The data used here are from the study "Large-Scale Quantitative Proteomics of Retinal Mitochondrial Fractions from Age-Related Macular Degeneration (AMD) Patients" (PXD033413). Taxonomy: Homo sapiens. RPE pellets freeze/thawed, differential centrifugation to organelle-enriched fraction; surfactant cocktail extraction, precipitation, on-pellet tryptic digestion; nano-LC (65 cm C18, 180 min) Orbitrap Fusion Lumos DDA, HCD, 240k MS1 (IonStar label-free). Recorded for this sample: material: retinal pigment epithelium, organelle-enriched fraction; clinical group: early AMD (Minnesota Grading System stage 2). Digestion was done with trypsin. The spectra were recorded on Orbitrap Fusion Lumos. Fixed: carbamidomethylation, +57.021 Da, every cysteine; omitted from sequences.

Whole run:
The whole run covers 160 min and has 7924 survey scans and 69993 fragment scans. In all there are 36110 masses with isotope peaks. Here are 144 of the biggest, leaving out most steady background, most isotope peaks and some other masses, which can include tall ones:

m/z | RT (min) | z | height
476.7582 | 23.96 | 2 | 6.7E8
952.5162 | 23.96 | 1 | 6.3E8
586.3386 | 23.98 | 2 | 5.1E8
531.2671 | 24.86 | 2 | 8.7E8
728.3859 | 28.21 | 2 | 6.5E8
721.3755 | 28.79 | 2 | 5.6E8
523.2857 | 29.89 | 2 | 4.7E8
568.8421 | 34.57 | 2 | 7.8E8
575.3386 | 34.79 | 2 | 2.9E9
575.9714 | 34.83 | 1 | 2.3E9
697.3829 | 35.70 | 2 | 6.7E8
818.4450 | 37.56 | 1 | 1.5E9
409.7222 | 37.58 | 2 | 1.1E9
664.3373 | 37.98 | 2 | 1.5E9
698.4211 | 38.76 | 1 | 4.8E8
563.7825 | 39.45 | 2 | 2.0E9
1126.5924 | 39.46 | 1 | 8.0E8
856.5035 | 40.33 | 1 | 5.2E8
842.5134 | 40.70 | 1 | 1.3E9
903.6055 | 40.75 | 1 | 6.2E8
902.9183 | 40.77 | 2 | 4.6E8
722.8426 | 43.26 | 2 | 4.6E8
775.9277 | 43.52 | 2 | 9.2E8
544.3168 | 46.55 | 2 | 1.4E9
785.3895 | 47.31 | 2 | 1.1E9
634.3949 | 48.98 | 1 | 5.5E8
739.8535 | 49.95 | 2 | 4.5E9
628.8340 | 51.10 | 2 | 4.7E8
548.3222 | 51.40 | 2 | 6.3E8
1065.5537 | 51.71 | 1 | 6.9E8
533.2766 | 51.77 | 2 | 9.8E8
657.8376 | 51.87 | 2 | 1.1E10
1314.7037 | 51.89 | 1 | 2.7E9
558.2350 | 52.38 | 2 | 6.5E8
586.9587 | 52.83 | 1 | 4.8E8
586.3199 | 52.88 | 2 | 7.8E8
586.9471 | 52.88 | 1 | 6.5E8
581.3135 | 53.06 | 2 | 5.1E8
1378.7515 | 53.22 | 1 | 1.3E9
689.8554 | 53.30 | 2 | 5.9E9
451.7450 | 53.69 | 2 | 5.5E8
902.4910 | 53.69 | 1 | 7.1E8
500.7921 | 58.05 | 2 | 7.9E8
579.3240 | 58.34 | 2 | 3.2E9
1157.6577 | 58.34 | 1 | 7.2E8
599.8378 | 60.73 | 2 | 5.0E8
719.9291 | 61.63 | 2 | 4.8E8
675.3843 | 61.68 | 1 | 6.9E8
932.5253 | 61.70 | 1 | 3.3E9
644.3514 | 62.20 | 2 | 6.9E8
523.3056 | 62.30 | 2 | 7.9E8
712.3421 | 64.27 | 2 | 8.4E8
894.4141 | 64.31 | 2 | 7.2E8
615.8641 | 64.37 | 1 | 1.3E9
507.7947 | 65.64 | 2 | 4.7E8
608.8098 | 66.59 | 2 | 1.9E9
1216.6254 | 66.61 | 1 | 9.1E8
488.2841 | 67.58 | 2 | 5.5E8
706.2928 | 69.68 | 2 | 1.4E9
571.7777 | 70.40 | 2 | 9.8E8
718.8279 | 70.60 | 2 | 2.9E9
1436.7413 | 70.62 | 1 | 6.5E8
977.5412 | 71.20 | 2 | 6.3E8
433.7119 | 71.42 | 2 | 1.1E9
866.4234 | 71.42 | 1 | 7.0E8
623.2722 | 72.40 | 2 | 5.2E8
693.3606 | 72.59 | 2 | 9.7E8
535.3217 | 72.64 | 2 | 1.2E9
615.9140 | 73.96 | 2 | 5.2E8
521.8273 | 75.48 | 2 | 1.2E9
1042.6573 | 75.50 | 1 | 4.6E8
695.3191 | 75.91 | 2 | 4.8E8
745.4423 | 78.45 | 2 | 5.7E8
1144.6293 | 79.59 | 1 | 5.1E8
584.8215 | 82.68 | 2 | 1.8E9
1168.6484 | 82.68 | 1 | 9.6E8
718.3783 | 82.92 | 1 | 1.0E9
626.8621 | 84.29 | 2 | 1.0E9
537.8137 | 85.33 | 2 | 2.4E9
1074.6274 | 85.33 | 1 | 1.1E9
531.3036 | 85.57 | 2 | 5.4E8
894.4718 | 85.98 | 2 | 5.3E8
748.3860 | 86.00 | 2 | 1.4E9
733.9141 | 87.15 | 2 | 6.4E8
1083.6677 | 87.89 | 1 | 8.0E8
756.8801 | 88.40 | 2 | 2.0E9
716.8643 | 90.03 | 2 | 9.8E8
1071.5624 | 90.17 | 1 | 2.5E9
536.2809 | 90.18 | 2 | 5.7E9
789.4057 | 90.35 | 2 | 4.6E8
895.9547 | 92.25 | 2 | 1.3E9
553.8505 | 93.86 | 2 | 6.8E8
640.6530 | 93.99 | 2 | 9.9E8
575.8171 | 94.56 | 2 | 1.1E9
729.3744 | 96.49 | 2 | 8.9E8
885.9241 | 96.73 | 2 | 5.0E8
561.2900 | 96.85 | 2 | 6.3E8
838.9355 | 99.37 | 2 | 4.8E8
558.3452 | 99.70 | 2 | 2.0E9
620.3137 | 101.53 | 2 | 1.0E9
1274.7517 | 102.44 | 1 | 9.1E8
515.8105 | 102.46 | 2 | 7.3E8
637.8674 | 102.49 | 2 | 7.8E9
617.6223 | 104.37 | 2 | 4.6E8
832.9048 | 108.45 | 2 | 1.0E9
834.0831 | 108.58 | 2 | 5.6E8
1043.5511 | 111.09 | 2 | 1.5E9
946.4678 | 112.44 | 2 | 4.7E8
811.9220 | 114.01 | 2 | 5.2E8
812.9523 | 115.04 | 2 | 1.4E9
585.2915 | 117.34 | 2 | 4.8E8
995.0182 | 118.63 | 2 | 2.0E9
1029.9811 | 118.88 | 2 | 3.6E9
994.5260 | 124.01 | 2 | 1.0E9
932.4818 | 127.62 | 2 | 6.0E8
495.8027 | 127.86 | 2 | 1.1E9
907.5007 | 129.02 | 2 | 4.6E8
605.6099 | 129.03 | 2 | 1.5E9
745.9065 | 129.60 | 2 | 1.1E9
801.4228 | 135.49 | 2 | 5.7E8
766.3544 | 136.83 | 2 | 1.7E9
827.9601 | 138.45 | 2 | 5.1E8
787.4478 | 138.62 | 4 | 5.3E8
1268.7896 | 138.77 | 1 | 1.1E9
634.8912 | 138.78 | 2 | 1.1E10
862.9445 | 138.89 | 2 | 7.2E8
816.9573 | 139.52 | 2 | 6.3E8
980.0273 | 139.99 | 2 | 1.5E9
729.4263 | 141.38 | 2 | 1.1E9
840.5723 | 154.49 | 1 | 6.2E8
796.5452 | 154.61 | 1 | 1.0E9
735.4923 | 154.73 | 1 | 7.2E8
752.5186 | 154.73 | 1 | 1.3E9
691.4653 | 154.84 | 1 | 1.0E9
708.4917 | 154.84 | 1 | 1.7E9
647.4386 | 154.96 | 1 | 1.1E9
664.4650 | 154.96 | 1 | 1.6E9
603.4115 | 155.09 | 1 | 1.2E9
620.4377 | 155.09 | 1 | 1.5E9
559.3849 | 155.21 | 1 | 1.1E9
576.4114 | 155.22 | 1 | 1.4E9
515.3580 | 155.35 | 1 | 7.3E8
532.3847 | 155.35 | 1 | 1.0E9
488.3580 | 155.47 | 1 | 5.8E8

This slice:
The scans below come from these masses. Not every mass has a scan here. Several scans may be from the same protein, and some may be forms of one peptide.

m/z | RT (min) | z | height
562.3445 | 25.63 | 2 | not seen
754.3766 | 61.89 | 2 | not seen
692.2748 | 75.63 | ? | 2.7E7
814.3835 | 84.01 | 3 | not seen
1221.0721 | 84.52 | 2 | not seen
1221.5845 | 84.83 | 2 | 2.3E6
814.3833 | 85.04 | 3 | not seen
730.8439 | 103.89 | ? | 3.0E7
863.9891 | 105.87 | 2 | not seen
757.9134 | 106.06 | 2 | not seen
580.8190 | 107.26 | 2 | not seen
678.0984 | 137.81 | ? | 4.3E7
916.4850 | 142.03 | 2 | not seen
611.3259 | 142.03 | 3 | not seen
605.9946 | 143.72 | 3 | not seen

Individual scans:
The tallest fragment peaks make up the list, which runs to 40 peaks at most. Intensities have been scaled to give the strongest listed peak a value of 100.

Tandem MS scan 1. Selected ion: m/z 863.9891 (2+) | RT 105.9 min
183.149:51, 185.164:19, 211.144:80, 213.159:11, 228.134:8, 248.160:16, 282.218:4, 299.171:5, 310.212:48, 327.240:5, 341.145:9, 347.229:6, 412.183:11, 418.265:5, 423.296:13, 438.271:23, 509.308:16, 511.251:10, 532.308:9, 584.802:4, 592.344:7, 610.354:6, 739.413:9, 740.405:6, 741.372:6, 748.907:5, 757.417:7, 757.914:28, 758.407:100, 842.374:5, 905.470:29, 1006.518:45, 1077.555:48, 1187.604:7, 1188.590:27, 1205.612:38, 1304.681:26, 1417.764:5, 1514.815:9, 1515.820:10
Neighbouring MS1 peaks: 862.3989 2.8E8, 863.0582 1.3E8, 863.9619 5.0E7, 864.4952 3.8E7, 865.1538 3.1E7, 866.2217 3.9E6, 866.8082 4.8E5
Possible identities: {"LVPLVQATFPENAVTK": "99%"}
Protein: Ankyrin-1 (ANK1, P16157)
Peak identities:
183.149:51 internal PL-CO, 185.164:19 a2, 211.144:80 internal PL, 213.159:11 b2, 228.134:8 internal VQ, 248.160:16 y2, 282.218:4 a3, 299.171:5 internal VQA, 310.212:48 b3, 327.240:5 ?, 341.145:9 internal PEN, 347.229:6 y3, 412.183:11 internal PENA, 418.265:5 y4, 423.296:13 b4, 438.271:23 internal PLVQ, 509.308:16 internal PLVQA, 511.251:10 internal PENAV, 532.308:9 y5, 584.802:4 ?, 592.344:7 ?, 610.354:6 internal PLVQAT, 739.413:9 ?, 740.405:6 ?, 741.372:6 y7-NH3, 748.907:5 y14-H2O 2+, 757.417:7 ?, 757.914:28 y14 2+, 758.407:100 y7, 842.374:5 ?, 905.470:29 y8, 1006.518:45 y9, 1077.555:48 y10, 1187.604:7 y11-H2O, 1188.590:27 y11-NH3, 1205.612:38 y11, 1304.681:26 y12, 1417.764:5 y13, 1514.815:9 y14, 1515.820:10 y14 isotope

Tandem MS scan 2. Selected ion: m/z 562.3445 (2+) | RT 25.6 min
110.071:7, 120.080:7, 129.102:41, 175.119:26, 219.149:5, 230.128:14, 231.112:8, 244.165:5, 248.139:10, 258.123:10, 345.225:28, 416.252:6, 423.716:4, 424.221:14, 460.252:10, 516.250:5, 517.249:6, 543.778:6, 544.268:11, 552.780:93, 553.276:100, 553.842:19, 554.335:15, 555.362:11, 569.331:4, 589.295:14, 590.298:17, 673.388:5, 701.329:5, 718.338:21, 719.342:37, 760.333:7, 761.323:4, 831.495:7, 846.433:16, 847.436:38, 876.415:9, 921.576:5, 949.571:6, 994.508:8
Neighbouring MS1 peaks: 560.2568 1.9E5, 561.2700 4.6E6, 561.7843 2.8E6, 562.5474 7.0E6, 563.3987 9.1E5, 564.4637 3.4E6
Possible identities: {"KFHRPIGLR": "90%"}
Protein: Ankyrin-1 (ANK1, P16157)
Peak identities:
110.071:7 imm(H), 120.080:7 imm(F), 129.102:41 ?, 175.119:26 y1, 219.149:5 ?, 230.128:14 ?, 231.112:8 ?, 244.165:5 ?, 248.139:10 ?, 258.123:10 ?, 345.225:28 y3, 416.252:6 y7-NH3 2+, 423.716:4 ?, 424.221:14 ?, 460.252:10 ?, 516.250:5 ?, 517.249:6 ?, 543.778:6 ?, 544.268:11 ?, 552.780:93 ?, 553.276:100 ?, 553.842:19 ?, 554.335:15 ?, 555.362:11 y5, 569.331:4 b4, 589.295:14 ?, 590.298:17 ?, 673.388:5 ?, 701.329:5 ?, 718.338:21 ?, 719.342:37 ?, 760.333:7 ?, 761.323:4 ?, 831.495:7 y7-NH3, 846.433:16 ?, 847.436:38 ?, 876.415:9 ?, 921.576:5 a8, 949.571:6 b8, 994.508:8 ?
Probably mixed in: QFKEEDGLR/2 at m/z 561.28, with 460.252 y4; 589.295 y5; 718.338 y6; 846.433 y7

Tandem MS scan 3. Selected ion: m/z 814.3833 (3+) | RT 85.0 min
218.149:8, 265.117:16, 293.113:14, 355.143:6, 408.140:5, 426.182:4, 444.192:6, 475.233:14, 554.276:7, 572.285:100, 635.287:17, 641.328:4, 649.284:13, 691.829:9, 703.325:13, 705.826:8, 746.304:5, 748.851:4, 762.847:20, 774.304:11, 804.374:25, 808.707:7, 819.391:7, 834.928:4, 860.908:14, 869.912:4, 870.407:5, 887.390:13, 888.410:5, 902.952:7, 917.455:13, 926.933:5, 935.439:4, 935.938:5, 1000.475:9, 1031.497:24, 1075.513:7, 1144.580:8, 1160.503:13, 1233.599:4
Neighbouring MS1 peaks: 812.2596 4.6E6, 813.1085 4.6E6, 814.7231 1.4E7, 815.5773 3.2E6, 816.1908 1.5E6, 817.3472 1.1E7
Possible identities: {"YEDTQHILCHLNITMPPCAK": "99%"}
Protein: Ankyrin-1 (ANK1, P16157)
Peak identities:
218.149:8 y2, 265.117:16 a2, 293.113:14 b2, 355.143:6 internal PPC, 408.140:5 b3, 426.182:4 internal PPCA, 444.192:6 b7 2+, 475.233:14 y4, 554.276:7 ?, 572.285:100 y5, 635.287:17 ?, 641.328:4 y11 2+, 649.284:13 b10 2+, 691.829:9 ?, 703.325:13 y6, 705.826:8 b11 2+, 746.304:5 a6, 748.851:4 ?, 762.847:20 b12 2+, 774.304:11 b6, 804.374:25 y7, 808.707:7 p-NH3 3+, 819.391:7 b13 2+, 834.928:4 ?, 860.908:14 b14-H2O 2+, 869.912:4 b14 2+, 870.407:5 b14 2+ isotope, 887.390:13 b7, 888.410:5 ?, 902.952:7 y15 2+, 917.455:13 y8, 926.933:5 ?, 935.439:4 b15 2+, 935.938:5 b15 2+ isotope, 1000.475:9 b8, 1031.497:24 y9, 1075.513:7 ?, 1144.580:8 y10, 1160.503:13 b9, 1233.599:4 ?

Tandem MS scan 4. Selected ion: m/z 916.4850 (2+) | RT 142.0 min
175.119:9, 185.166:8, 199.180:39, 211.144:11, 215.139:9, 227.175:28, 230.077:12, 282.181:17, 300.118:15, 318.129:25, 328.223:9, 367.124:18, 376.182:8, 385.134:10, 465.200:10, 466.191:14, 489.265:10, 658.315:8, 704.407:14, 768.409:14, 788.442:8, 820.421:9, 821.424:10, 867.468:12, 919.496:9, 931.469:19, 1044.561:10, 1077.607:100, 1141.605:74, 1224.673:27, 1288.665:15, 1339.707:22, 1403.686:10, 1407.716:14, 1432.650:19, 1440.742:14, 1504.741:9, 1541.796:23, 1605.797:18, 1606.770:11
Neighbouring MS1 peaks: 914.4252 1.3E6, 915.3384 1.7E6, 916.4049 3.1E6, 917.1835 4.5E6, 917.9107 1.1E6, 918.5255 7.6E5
Possible identities: {"IITTDFPLYFVIM(ox)SR": "99%"}
Protein: Ankyrin-1 (ANK1, P16157)
Peak identities:
175.119:9 y1, 185.166:8 ?, 199.180:39 a2, 211.144:11 ?, 215.139:9 ?, 227.175:28 b2, 230.077:12 ?, 282.181:17 ?, 300.118:15 internal TTD-H2O, 318.129:25 internal TTD, 328.223:9 b3, 367.124:18 ?, 376.182:8 ?, 385.134:10 ?, 465.200:10 internal TTDF, 466.191:14 ?, 489.265:10 ?, 658.315:8 ?, 704.407:14 y6-CH4SO, 768.409:14 y6, 788.442:8 ?, 820.421:9 ?, 821.424:10 ?, 867.468:12 y7-CH4SO, 919.496:9 ?, 931.469:19 y7, 1044.561:10 y8, 1077.607:100 y9-CH4SO, 1141.605:74 y9, 1224.673:27 y10-CH4SO, 1288.665:15 y10, 1339.707:22 y11-CH4SO, 1403.686:10 y11, 1407.716:14 ?, 1432.650:19 ?, 1440.742:14 y12-CH4SO, 1504.741:9 y12, 1541.796:23 y13-CH4SO, 1605.797:18 y13, 1606.770:11 ?

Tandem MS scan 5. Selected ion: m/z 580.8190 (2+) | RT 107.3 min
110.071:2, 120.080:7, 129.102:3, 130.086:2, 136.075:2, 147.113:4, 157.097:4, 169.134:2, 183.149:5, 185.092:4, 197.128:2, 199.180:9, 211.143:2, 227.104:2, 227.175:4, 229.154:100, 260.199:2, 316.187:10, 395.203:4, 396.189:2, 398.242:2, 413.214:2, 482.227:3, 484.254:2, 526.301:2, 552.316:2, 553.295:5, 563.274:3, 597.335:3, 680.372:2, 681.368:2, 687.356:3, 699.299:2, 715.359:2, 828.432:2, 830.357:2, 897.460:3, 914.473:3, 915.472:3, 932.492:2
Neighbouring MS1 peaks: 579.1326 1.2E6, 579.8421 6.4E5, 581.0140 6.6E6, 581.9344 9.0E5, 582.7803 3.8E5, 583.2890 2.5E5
Possible identities: {"LLGNQATFSPI": "99%"}
Protein: Ankyrin-1 (ANK1, P16157)
Peak identities:
110.071:2 ?, 120.080:7 imm(F), 129.102:3 ?, 130.086:2 ?, 136.075:2 ?, 147.113:4 ?, 157.097:4 internal SP-CO, 169.134:2 ?, 183.149:5 ?, 185.092:4 internal SP, 197.128:2 ?, 199.180:9 a2, 211.143:2 y2-H2O, 227.104:2 ?, 227.175:4 b2, 229.154:100 y2, 260.199:2 ?, 316.187:10 y3, 395.203:4 ?, 396.189:2 ?, 398.242:2 b4, 413.214:2 internal LGNQ, 482.227:3 ?, 484.254:2 ?, 526.301:2 b5, 552.316:2 ?, 553.295:5 ?, 563.274:3 ?, 597.335:3 b6, 680.372:2 b7-H2O, 681.368:2 ?, 687.356:3 ?, 699.299:2 ?, 715.359:2 ?, 828.432:2 b8-NH3, 830.357:2 ?, 897.460:3 ?, 914.473:3 b9-H2O, 915.472:3 b9-H2O isotope, 932.492:2 b9

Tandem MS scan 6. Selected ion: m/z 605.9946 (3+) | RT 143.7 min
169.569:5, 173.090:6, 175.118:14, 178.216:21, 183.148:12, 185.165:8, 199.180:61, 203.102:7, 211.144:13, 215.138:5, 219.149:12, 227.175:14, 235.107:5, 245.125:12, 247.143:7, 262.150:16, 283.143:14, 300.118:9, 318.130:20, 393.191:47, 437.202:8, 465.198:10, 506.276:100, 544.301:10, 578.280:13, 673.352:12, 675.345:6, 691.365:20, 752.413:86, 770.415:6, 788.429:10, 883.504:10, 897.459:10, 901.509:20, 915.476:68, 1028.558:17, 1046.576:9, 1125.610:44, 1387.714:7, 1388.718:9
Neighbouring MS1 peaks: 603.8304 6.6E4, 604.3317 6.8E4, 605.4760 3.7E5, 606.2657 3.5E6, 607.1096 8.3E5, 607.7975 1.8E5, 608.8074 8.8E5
Compared with scan 4, this peptide measures about 15.99 Da lighter. Recurring here: that scan's b2 and y1. Shifted by that mass: scan 4's y6 to 752.413, y7 to 915.476, y8 to 1028.558, y9 to 1125.610, y11 to 1387.714.
Possible identities: {"IITTDFPLYFVIMSR": "99%"}
Protein: Ankyrin-1 (ANK1, P16157)
Peak identities:
169.569:5 ?, 173.090:6 ?, 175.118:14 y1, 178.216:21 ?, 183.148:12 internal PL-CO, 185.165:8 ?, 199.180:61 a2, 203.102:7 internal TT, 211.144:13 internal PL, 215.138:5 internal IT, 219.149:12 internal FV-CO, 227.175:14 b2, 235.107:5 ?, 245.125:12 y2-NH3, 247.143:7 internal FV, 262.150:16 y2, 283.143:14 ?, 300.118:9 internal TTD-H2O, 318.130:20 internal TTD, 393.191:47 y3, 437.202:8 ?, 465.198:10 internal TTDF, 506.276:100 y4, 544.301:10 b5, 578.280:13 ?, 673.352:12 b6-H2O, 675.345:6 ?, 691.365:20 b6, 752.413:86 y6, 770.415:6 b7-H2O, 788.429:10 b7, 883.504:10 b8-H2O, 897.459:10 y7-H2O, 901.509:20 b8, 915.476:68 y7, 1028.558:17 y8, 1046.576:9 ?, 1125.610:44 y9, 1387.714:7 y11, 1388.718:9 y11 isotope

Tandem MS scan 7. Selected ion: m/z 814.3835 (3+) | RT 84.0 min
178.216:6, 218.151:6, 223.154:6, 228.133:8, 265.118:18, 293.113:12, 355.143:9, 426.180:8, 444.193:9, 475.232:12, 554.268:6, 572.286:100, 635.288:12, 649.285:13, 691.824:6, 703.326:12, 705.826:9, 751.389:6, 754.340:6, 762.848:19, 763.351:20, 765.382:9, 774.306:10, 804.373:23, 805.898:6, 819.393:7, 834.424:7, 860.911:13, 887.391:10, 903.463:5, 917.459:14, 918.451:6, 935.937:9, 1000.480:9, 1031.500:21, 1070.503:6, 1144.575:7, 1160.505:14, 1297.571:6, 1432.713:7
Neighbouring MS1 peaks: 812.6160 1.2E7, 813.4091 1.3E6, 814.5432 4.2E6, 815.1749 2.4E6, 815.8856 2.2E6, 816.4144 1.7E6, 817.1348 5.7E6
Same precursor as scan 3. Recurring here: that scan's y2, y4, y5, y6, y7, y8, y9 and y10.
Possible identities: {"YEDTQHILCHLNITMPPCAK": "99%"}
Protein: Ankyrin-1 (ANK1, P16157)
Peak identities:
178.216:6 ?, 218.151:6 y2, 223.154:6 ?, 228.133:8 internal LN, 265.118:18 a2, 293.113:12 b2, 355.143:9 internal PPC, 426.180:8 internal PPCA, 444.193:9 ?, 475.232:12 y4, 554.268:6 ?, 572.286:100 y5, 635.288:12 ?, 649.285:13 b10 2+, 691.824:6 ?, 703.326:12 y6, 705.826:9 b11 2+, 751.389:6 ?, 754.340:6 b12-NH3 2+, 762.848:19 b12 2+, 763.351:20 b12 2+ isotope, 765.382:9 ?, 774.306:10 b6, 804.373:23 y7, 805.898:6 ?, 819.393:7 b13 2+, 834.424:7 y14 2+, 860.911:13 b14-H2O 2+, 887.391:10 b7, 903.463:5 ?, 917.459:14 y8, 918.451:6 ?, 935.937:9 ?, 1000.480:9 b8, 1031.500:21 y9, 1070.503:6 ?, 1144.575:7 y10, 1160.505:14 b9, 1297.571:6 b10, 1432.713:7 ?

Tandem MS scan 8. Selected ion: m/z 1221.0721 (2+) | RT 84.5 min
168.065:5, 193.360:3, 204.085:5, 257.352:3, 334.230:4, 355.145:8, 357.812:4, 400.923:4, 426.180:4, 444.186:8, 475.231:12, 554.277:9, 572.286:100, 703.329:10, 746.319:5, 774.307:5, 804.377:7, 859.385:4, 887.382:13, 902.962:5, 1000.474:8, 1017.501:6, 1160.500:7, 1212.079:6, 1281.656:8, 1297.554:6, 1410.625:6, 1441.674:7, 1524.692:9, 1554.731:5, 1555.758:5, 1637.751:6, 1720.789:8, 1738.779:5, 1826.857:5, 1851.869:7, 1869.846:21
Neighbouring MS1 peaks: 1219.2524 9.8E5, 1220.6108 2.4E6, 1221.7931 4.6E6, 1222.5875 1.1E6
The same neutral mass as scan 7, at another charge. Recurring here: scan 7's b7, b8, b9, b10, y4, y5, y6 and y7.
Possible identities: {"YEDTQHILCHLNITMPPCAK": "99%"}
Protein: Ankyrin-1 (ANK1, P16157)
Peak identities:
168.065:5 ?, 193.360:3 ?, 204.085:5 ?, 257.352:3 ?, 334.230:4 ?, 355.145:8 internal PPC, 357.812:4 ?, 400.923:4 ?, 426.180:4 internal PPCA, 444.186:8 ?, 475.231:12 y4, 554.277:9 ?, 572.286:100 y5, 703.329:10 y6, 746.319:5 ?, 774.307:5 b6, 804.377:7 y7, 859.385:4 ?, 887.382:13 b7, 902.962:5 y15 2+, 1000.474:8 b8, 1017.501:6 y17 2+, 1160.500:7 b9, 1212.079:6 p-H2O 2+, 1281.656:8 y11, 1297.554:6 b10, 1410.625:6 b11, 1441.674:7 y12, 1524.692:9 b12, 1554.731:5 y13, 1555.758:5 ?, 1637.751:6 b13, 1720.789:8 b14-H2O, 1738.779:5 ?, 1826.857:5 ?, 1851.869:7 b15-H2O, 1869.846:21 b15

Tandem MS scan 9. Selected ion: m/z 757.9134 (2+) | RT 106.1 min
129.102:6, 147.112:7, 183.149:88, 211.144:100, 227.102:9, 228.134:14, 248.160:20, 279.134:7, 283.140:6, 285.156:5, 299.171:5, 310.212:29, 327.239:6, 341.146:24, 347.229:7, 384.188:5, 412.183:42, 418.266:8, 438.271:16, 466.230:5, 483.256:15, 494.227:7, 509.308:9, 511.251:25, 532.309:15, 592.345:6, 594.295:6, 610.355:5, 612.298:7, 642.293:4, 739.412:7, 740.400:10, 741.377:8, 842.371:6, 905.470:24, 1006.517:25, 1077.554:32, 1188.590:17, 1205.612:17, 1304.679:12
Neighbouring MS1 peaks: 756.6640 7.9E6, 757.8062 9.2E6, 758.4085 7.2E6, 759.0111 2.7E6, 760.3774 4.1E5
Against scan 1, the neutral mass is about 212.15 Da lighter. The peaks in common include that scan's y3, y4, y5, y8, y9, y10, y11 and y12. Moved by the same mass: scan 1's b4 to 211.144 (b2 here).
Possible identities: {"PLVQATFPENAVTK": "99%"}
Protein: Ankyrin-1 (ANK1, P16157)
Peak identities:
129.102:6 y1-H2O, 147.112:7 y1, 183.149:88 a2, 211.144:100 b2, 227.102:9 internal PE, 228.134:14 internal VQ, 248.160:20 y2, 279.134:7 ?, 283.140:6 ?, 285.156:5 internal NAV, 299.171:5 internal VQA, 310.212:29 b3, 327.239:6 ?, 341.146:24 internal PEN, 347.229:7 y3, 384.188:5 ?, 412.183:42 internal PENA, 418.266:8 y4, 438.271:16 b4, 466.230:5 ?, 483.256:15 ?, 494.227:7 ?, 509.308:9 b5, 511.251:25 internal PENAV, 532.309:15 y5, 592.345:6 b6-H2O, 594.295:6 ?, 610.355:5 b6, 612.298:7 internal PENAVT, 642.293:4 ?, 739.412:7 b7-H2O, 740.400:10 b7-NH3, 741.377:8 y7-NH3, 842.371:6 ?, 905.470:24 y8, 1006.517:25 y9, 1077.554:32 y10, 1188.590:17 y11-NH3, 1205.612:17 y11, 1304.679:12 y12

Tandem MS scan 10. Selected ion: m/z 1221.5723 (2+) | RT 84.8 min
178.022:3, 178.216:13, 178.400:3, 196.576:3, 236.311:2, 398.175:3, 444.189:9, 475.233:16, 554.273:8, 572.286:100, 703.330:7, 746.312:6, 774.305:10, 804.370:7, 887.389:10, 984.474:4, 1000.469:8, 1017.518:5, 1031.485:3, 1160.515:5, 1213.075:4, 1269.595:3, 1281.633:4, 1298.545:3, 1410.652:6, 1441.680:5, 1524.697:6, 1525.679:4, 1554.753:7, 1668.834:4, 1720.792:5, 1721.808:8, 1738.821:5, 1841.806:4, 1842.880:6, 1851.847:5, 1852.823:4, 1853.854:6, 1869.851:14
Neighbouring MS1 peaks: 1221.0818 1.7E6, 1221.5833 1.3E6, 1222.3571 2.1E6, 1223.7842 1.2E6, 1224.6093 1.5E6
Possible identities: {"YEDTQHILCHLNITMPPCAK as its M+1 isotope": "99%"}
Protein: Ankyrin-1 (ANK1, P16157)
Peak identities:
178.022:3 ?, 178.216:13 ?, 178.400:3 ?, 196.576:3 ?, 236.311:2 ?, 398.175:3 ?, 444.189:9 ?, 475.233:16 y4, 554.273:8 ?, 572.286:100 y5, 703.330:7 y6, 746.312:6 a6, 774.305:10 b6, 804.370:7 y7, 887.389:10 b7, 984.474:4 ?, 1000.469:8 b8, 1017.518:5 y17 2+, 1031.485:3 y9, 1160.515:5 b9, 1213.075:4 ?, 1269.595:3 ?, 1281.633:4 y11, 1298.545:3 ?, 1410.652:6 b11, 1441.680:5 y12, 1524.697:6 b12, 1525.679:4 ?, 1554.753:7 y13, 1668.834:4 ?, 1720.792:5 b14-H2O, 1721.808:8 b14-NH3, 1738.821:5 b14, 1841.806:4 ?, 1842.880:6 ?, 1851.847:5 b15-H2O, 1852.823:4 b15-NH3, 1853.854:6 ?, 1869.851:14 b15

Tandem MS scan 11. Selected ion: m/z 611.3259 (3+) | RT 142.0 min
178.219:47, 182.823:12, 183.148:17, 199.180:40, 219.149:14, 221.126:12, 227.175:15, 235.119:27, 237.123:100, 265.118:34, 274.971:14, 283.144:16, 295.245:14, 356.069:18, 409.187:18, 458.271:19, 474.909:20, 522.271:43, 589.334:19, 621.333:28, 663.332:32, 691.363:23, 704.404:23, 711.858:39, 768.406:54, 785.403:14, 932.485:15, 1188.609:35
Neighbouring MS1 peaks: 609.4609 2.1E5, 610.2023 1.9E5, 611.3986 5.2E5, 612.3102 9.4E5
Relative to scan 6, this peptide measures about 15.99 Da heavier. Recurring here: that scan's b2 and b6. Shifted by that mass: scan 6's y3 to 409.187, y4 to 522.271, y6 to 768.406.
Possible identities: {"IITTDFPLYFVIM(ox)SR": "90%"}
Protein: Ankyrin-1 (ANK1, P16157)
Peak identities:
178.219:47 ?, 182.823:12 ?, 183.148:17 ?, 199.180:40 a2, 219.149:14 ?, 221.126:12 ?, 227.175:15 b2, 235.119:27 ?, 237.123:100 ?, 265.118:34 ?, 274.971:14 ?, 283.144:16 ?, 295.245:14 ?, 356.069:18 ?, 409.187:18 y3, 458.271:19 y4-CH4SO, 474.909:20 ?, 522.271:43 y4, 589.334:19 ?, 621.333:28 y5, 663.332:32 ?, 691.363:23 b6, 704.404:23 y6-CH4SO, 711.858:39 ?, 768.406:54 y6, 785.403:14 ?, 932.485:15 ?, 1188.609:35 ?

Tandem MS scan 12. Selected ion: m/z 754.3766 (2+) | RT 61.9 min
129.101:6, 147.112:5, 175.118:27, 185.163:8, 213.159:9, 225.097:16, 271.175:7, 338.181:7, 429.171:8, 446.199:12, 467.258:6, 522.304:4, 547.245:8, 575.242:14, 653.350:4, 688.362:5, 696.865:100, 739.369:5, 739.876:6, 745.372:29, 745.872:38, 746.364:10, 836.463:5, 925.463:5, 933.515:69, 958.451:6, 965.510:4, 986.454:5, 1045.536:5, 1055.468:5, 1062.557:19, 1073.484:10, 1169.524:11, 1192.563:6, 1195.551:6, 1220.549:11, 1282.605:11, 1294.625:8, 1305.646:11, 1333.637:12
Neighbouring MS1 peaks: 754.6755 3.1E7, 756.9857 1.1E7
Possible identities: {"DSSREPGGSLSFLR": "99%"}
Protein: Ankyrin-1 (ANK1, P16157)
Peak identities:
129.101:6 ?, 147.112:5 ?, 175.118:27 y1, 185.163:8 ?, 213.159:9 ?, 225.097:16 ?, 271.175:7 y2-NH3, 338.181:7 ?, 429.171:8 b4-NH3, 446.199:12 b4, 467.258:6 y9 2+, 522.304:4 y4, 547.245:8 a5, 575.242:14 b5, 653.350:4 y12 2+, 688.362:5 ?, 696.865:100 y13 2+, 739.369:5 ?, 739.876:6 ?, 745.372:29 p-H2O 2+, 745.872:38 p-NH3 2+, 746.364:10 ?, 836.463:5 y8, 925.463:5 ?, 933.515:69 y9, 958.451:6 ?, 965.510:4 ?, 986.454:5 b10, 1045.536:5 y10-NH3, 1055.468:5 b11-H2O, 1062.557:19 y10, 1073.484:10 b11, 1169.524:11 ?, 1192.563:6 a12, 1195.551:6 ?, 1220.549:11 b12, 1282.605:11 ?, 1294.625:8 ?, 1305.646:11 a13, 1333.637:12 b13

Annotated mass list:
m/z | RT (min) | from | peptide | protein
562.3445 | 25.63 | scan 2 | KFHRPIGLR | ANK1
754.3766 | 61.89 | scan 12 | DSSREPGGSLSFLR | ANK1
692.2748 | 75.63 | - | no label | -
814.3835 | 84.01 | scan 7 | YEDTQHILCHLNITMPPCAK | ANK1
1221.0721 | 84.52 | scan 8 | YEDTQHILCHLNITMPPCAK | ANK1
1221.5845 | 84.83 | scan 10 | YEDTQHILCHLNITMPPCAK as its M+1 isotope | ANK1
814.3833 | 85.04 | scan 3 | YEDTQHILCHLNITMPPCAK | ANK1
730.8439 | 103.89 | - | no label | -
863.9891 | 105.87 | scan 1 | LVPLVQATFPENAVTK | ANK1
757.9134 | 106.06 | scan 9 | PLVQATFPENAVTK | ANK1
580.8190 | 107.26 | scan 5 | LLGNQATFSPI | ANK1
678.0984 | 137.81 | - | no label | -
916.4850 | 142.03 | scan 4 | IITTDFPLYFVIM(ox)SR | ANK1
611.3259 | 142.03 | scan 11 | IITTDFPLYFVIM(ox)SR | ANK1
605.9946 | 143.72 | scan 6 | IITTDFPLYFVIMSR | ANK1

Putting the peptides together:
- Scans 1, 2, 3, 4, 5, 6, 7, 8, 9, 10, 11 and 12: 7 peptides of Ankyrin-1 (ANK1, P16157). These scans cover residues 1054-1068, 1087-1102, 1121-1131, 1140-1148, 1331-1344 and 1349-1368 of its 1881 residues.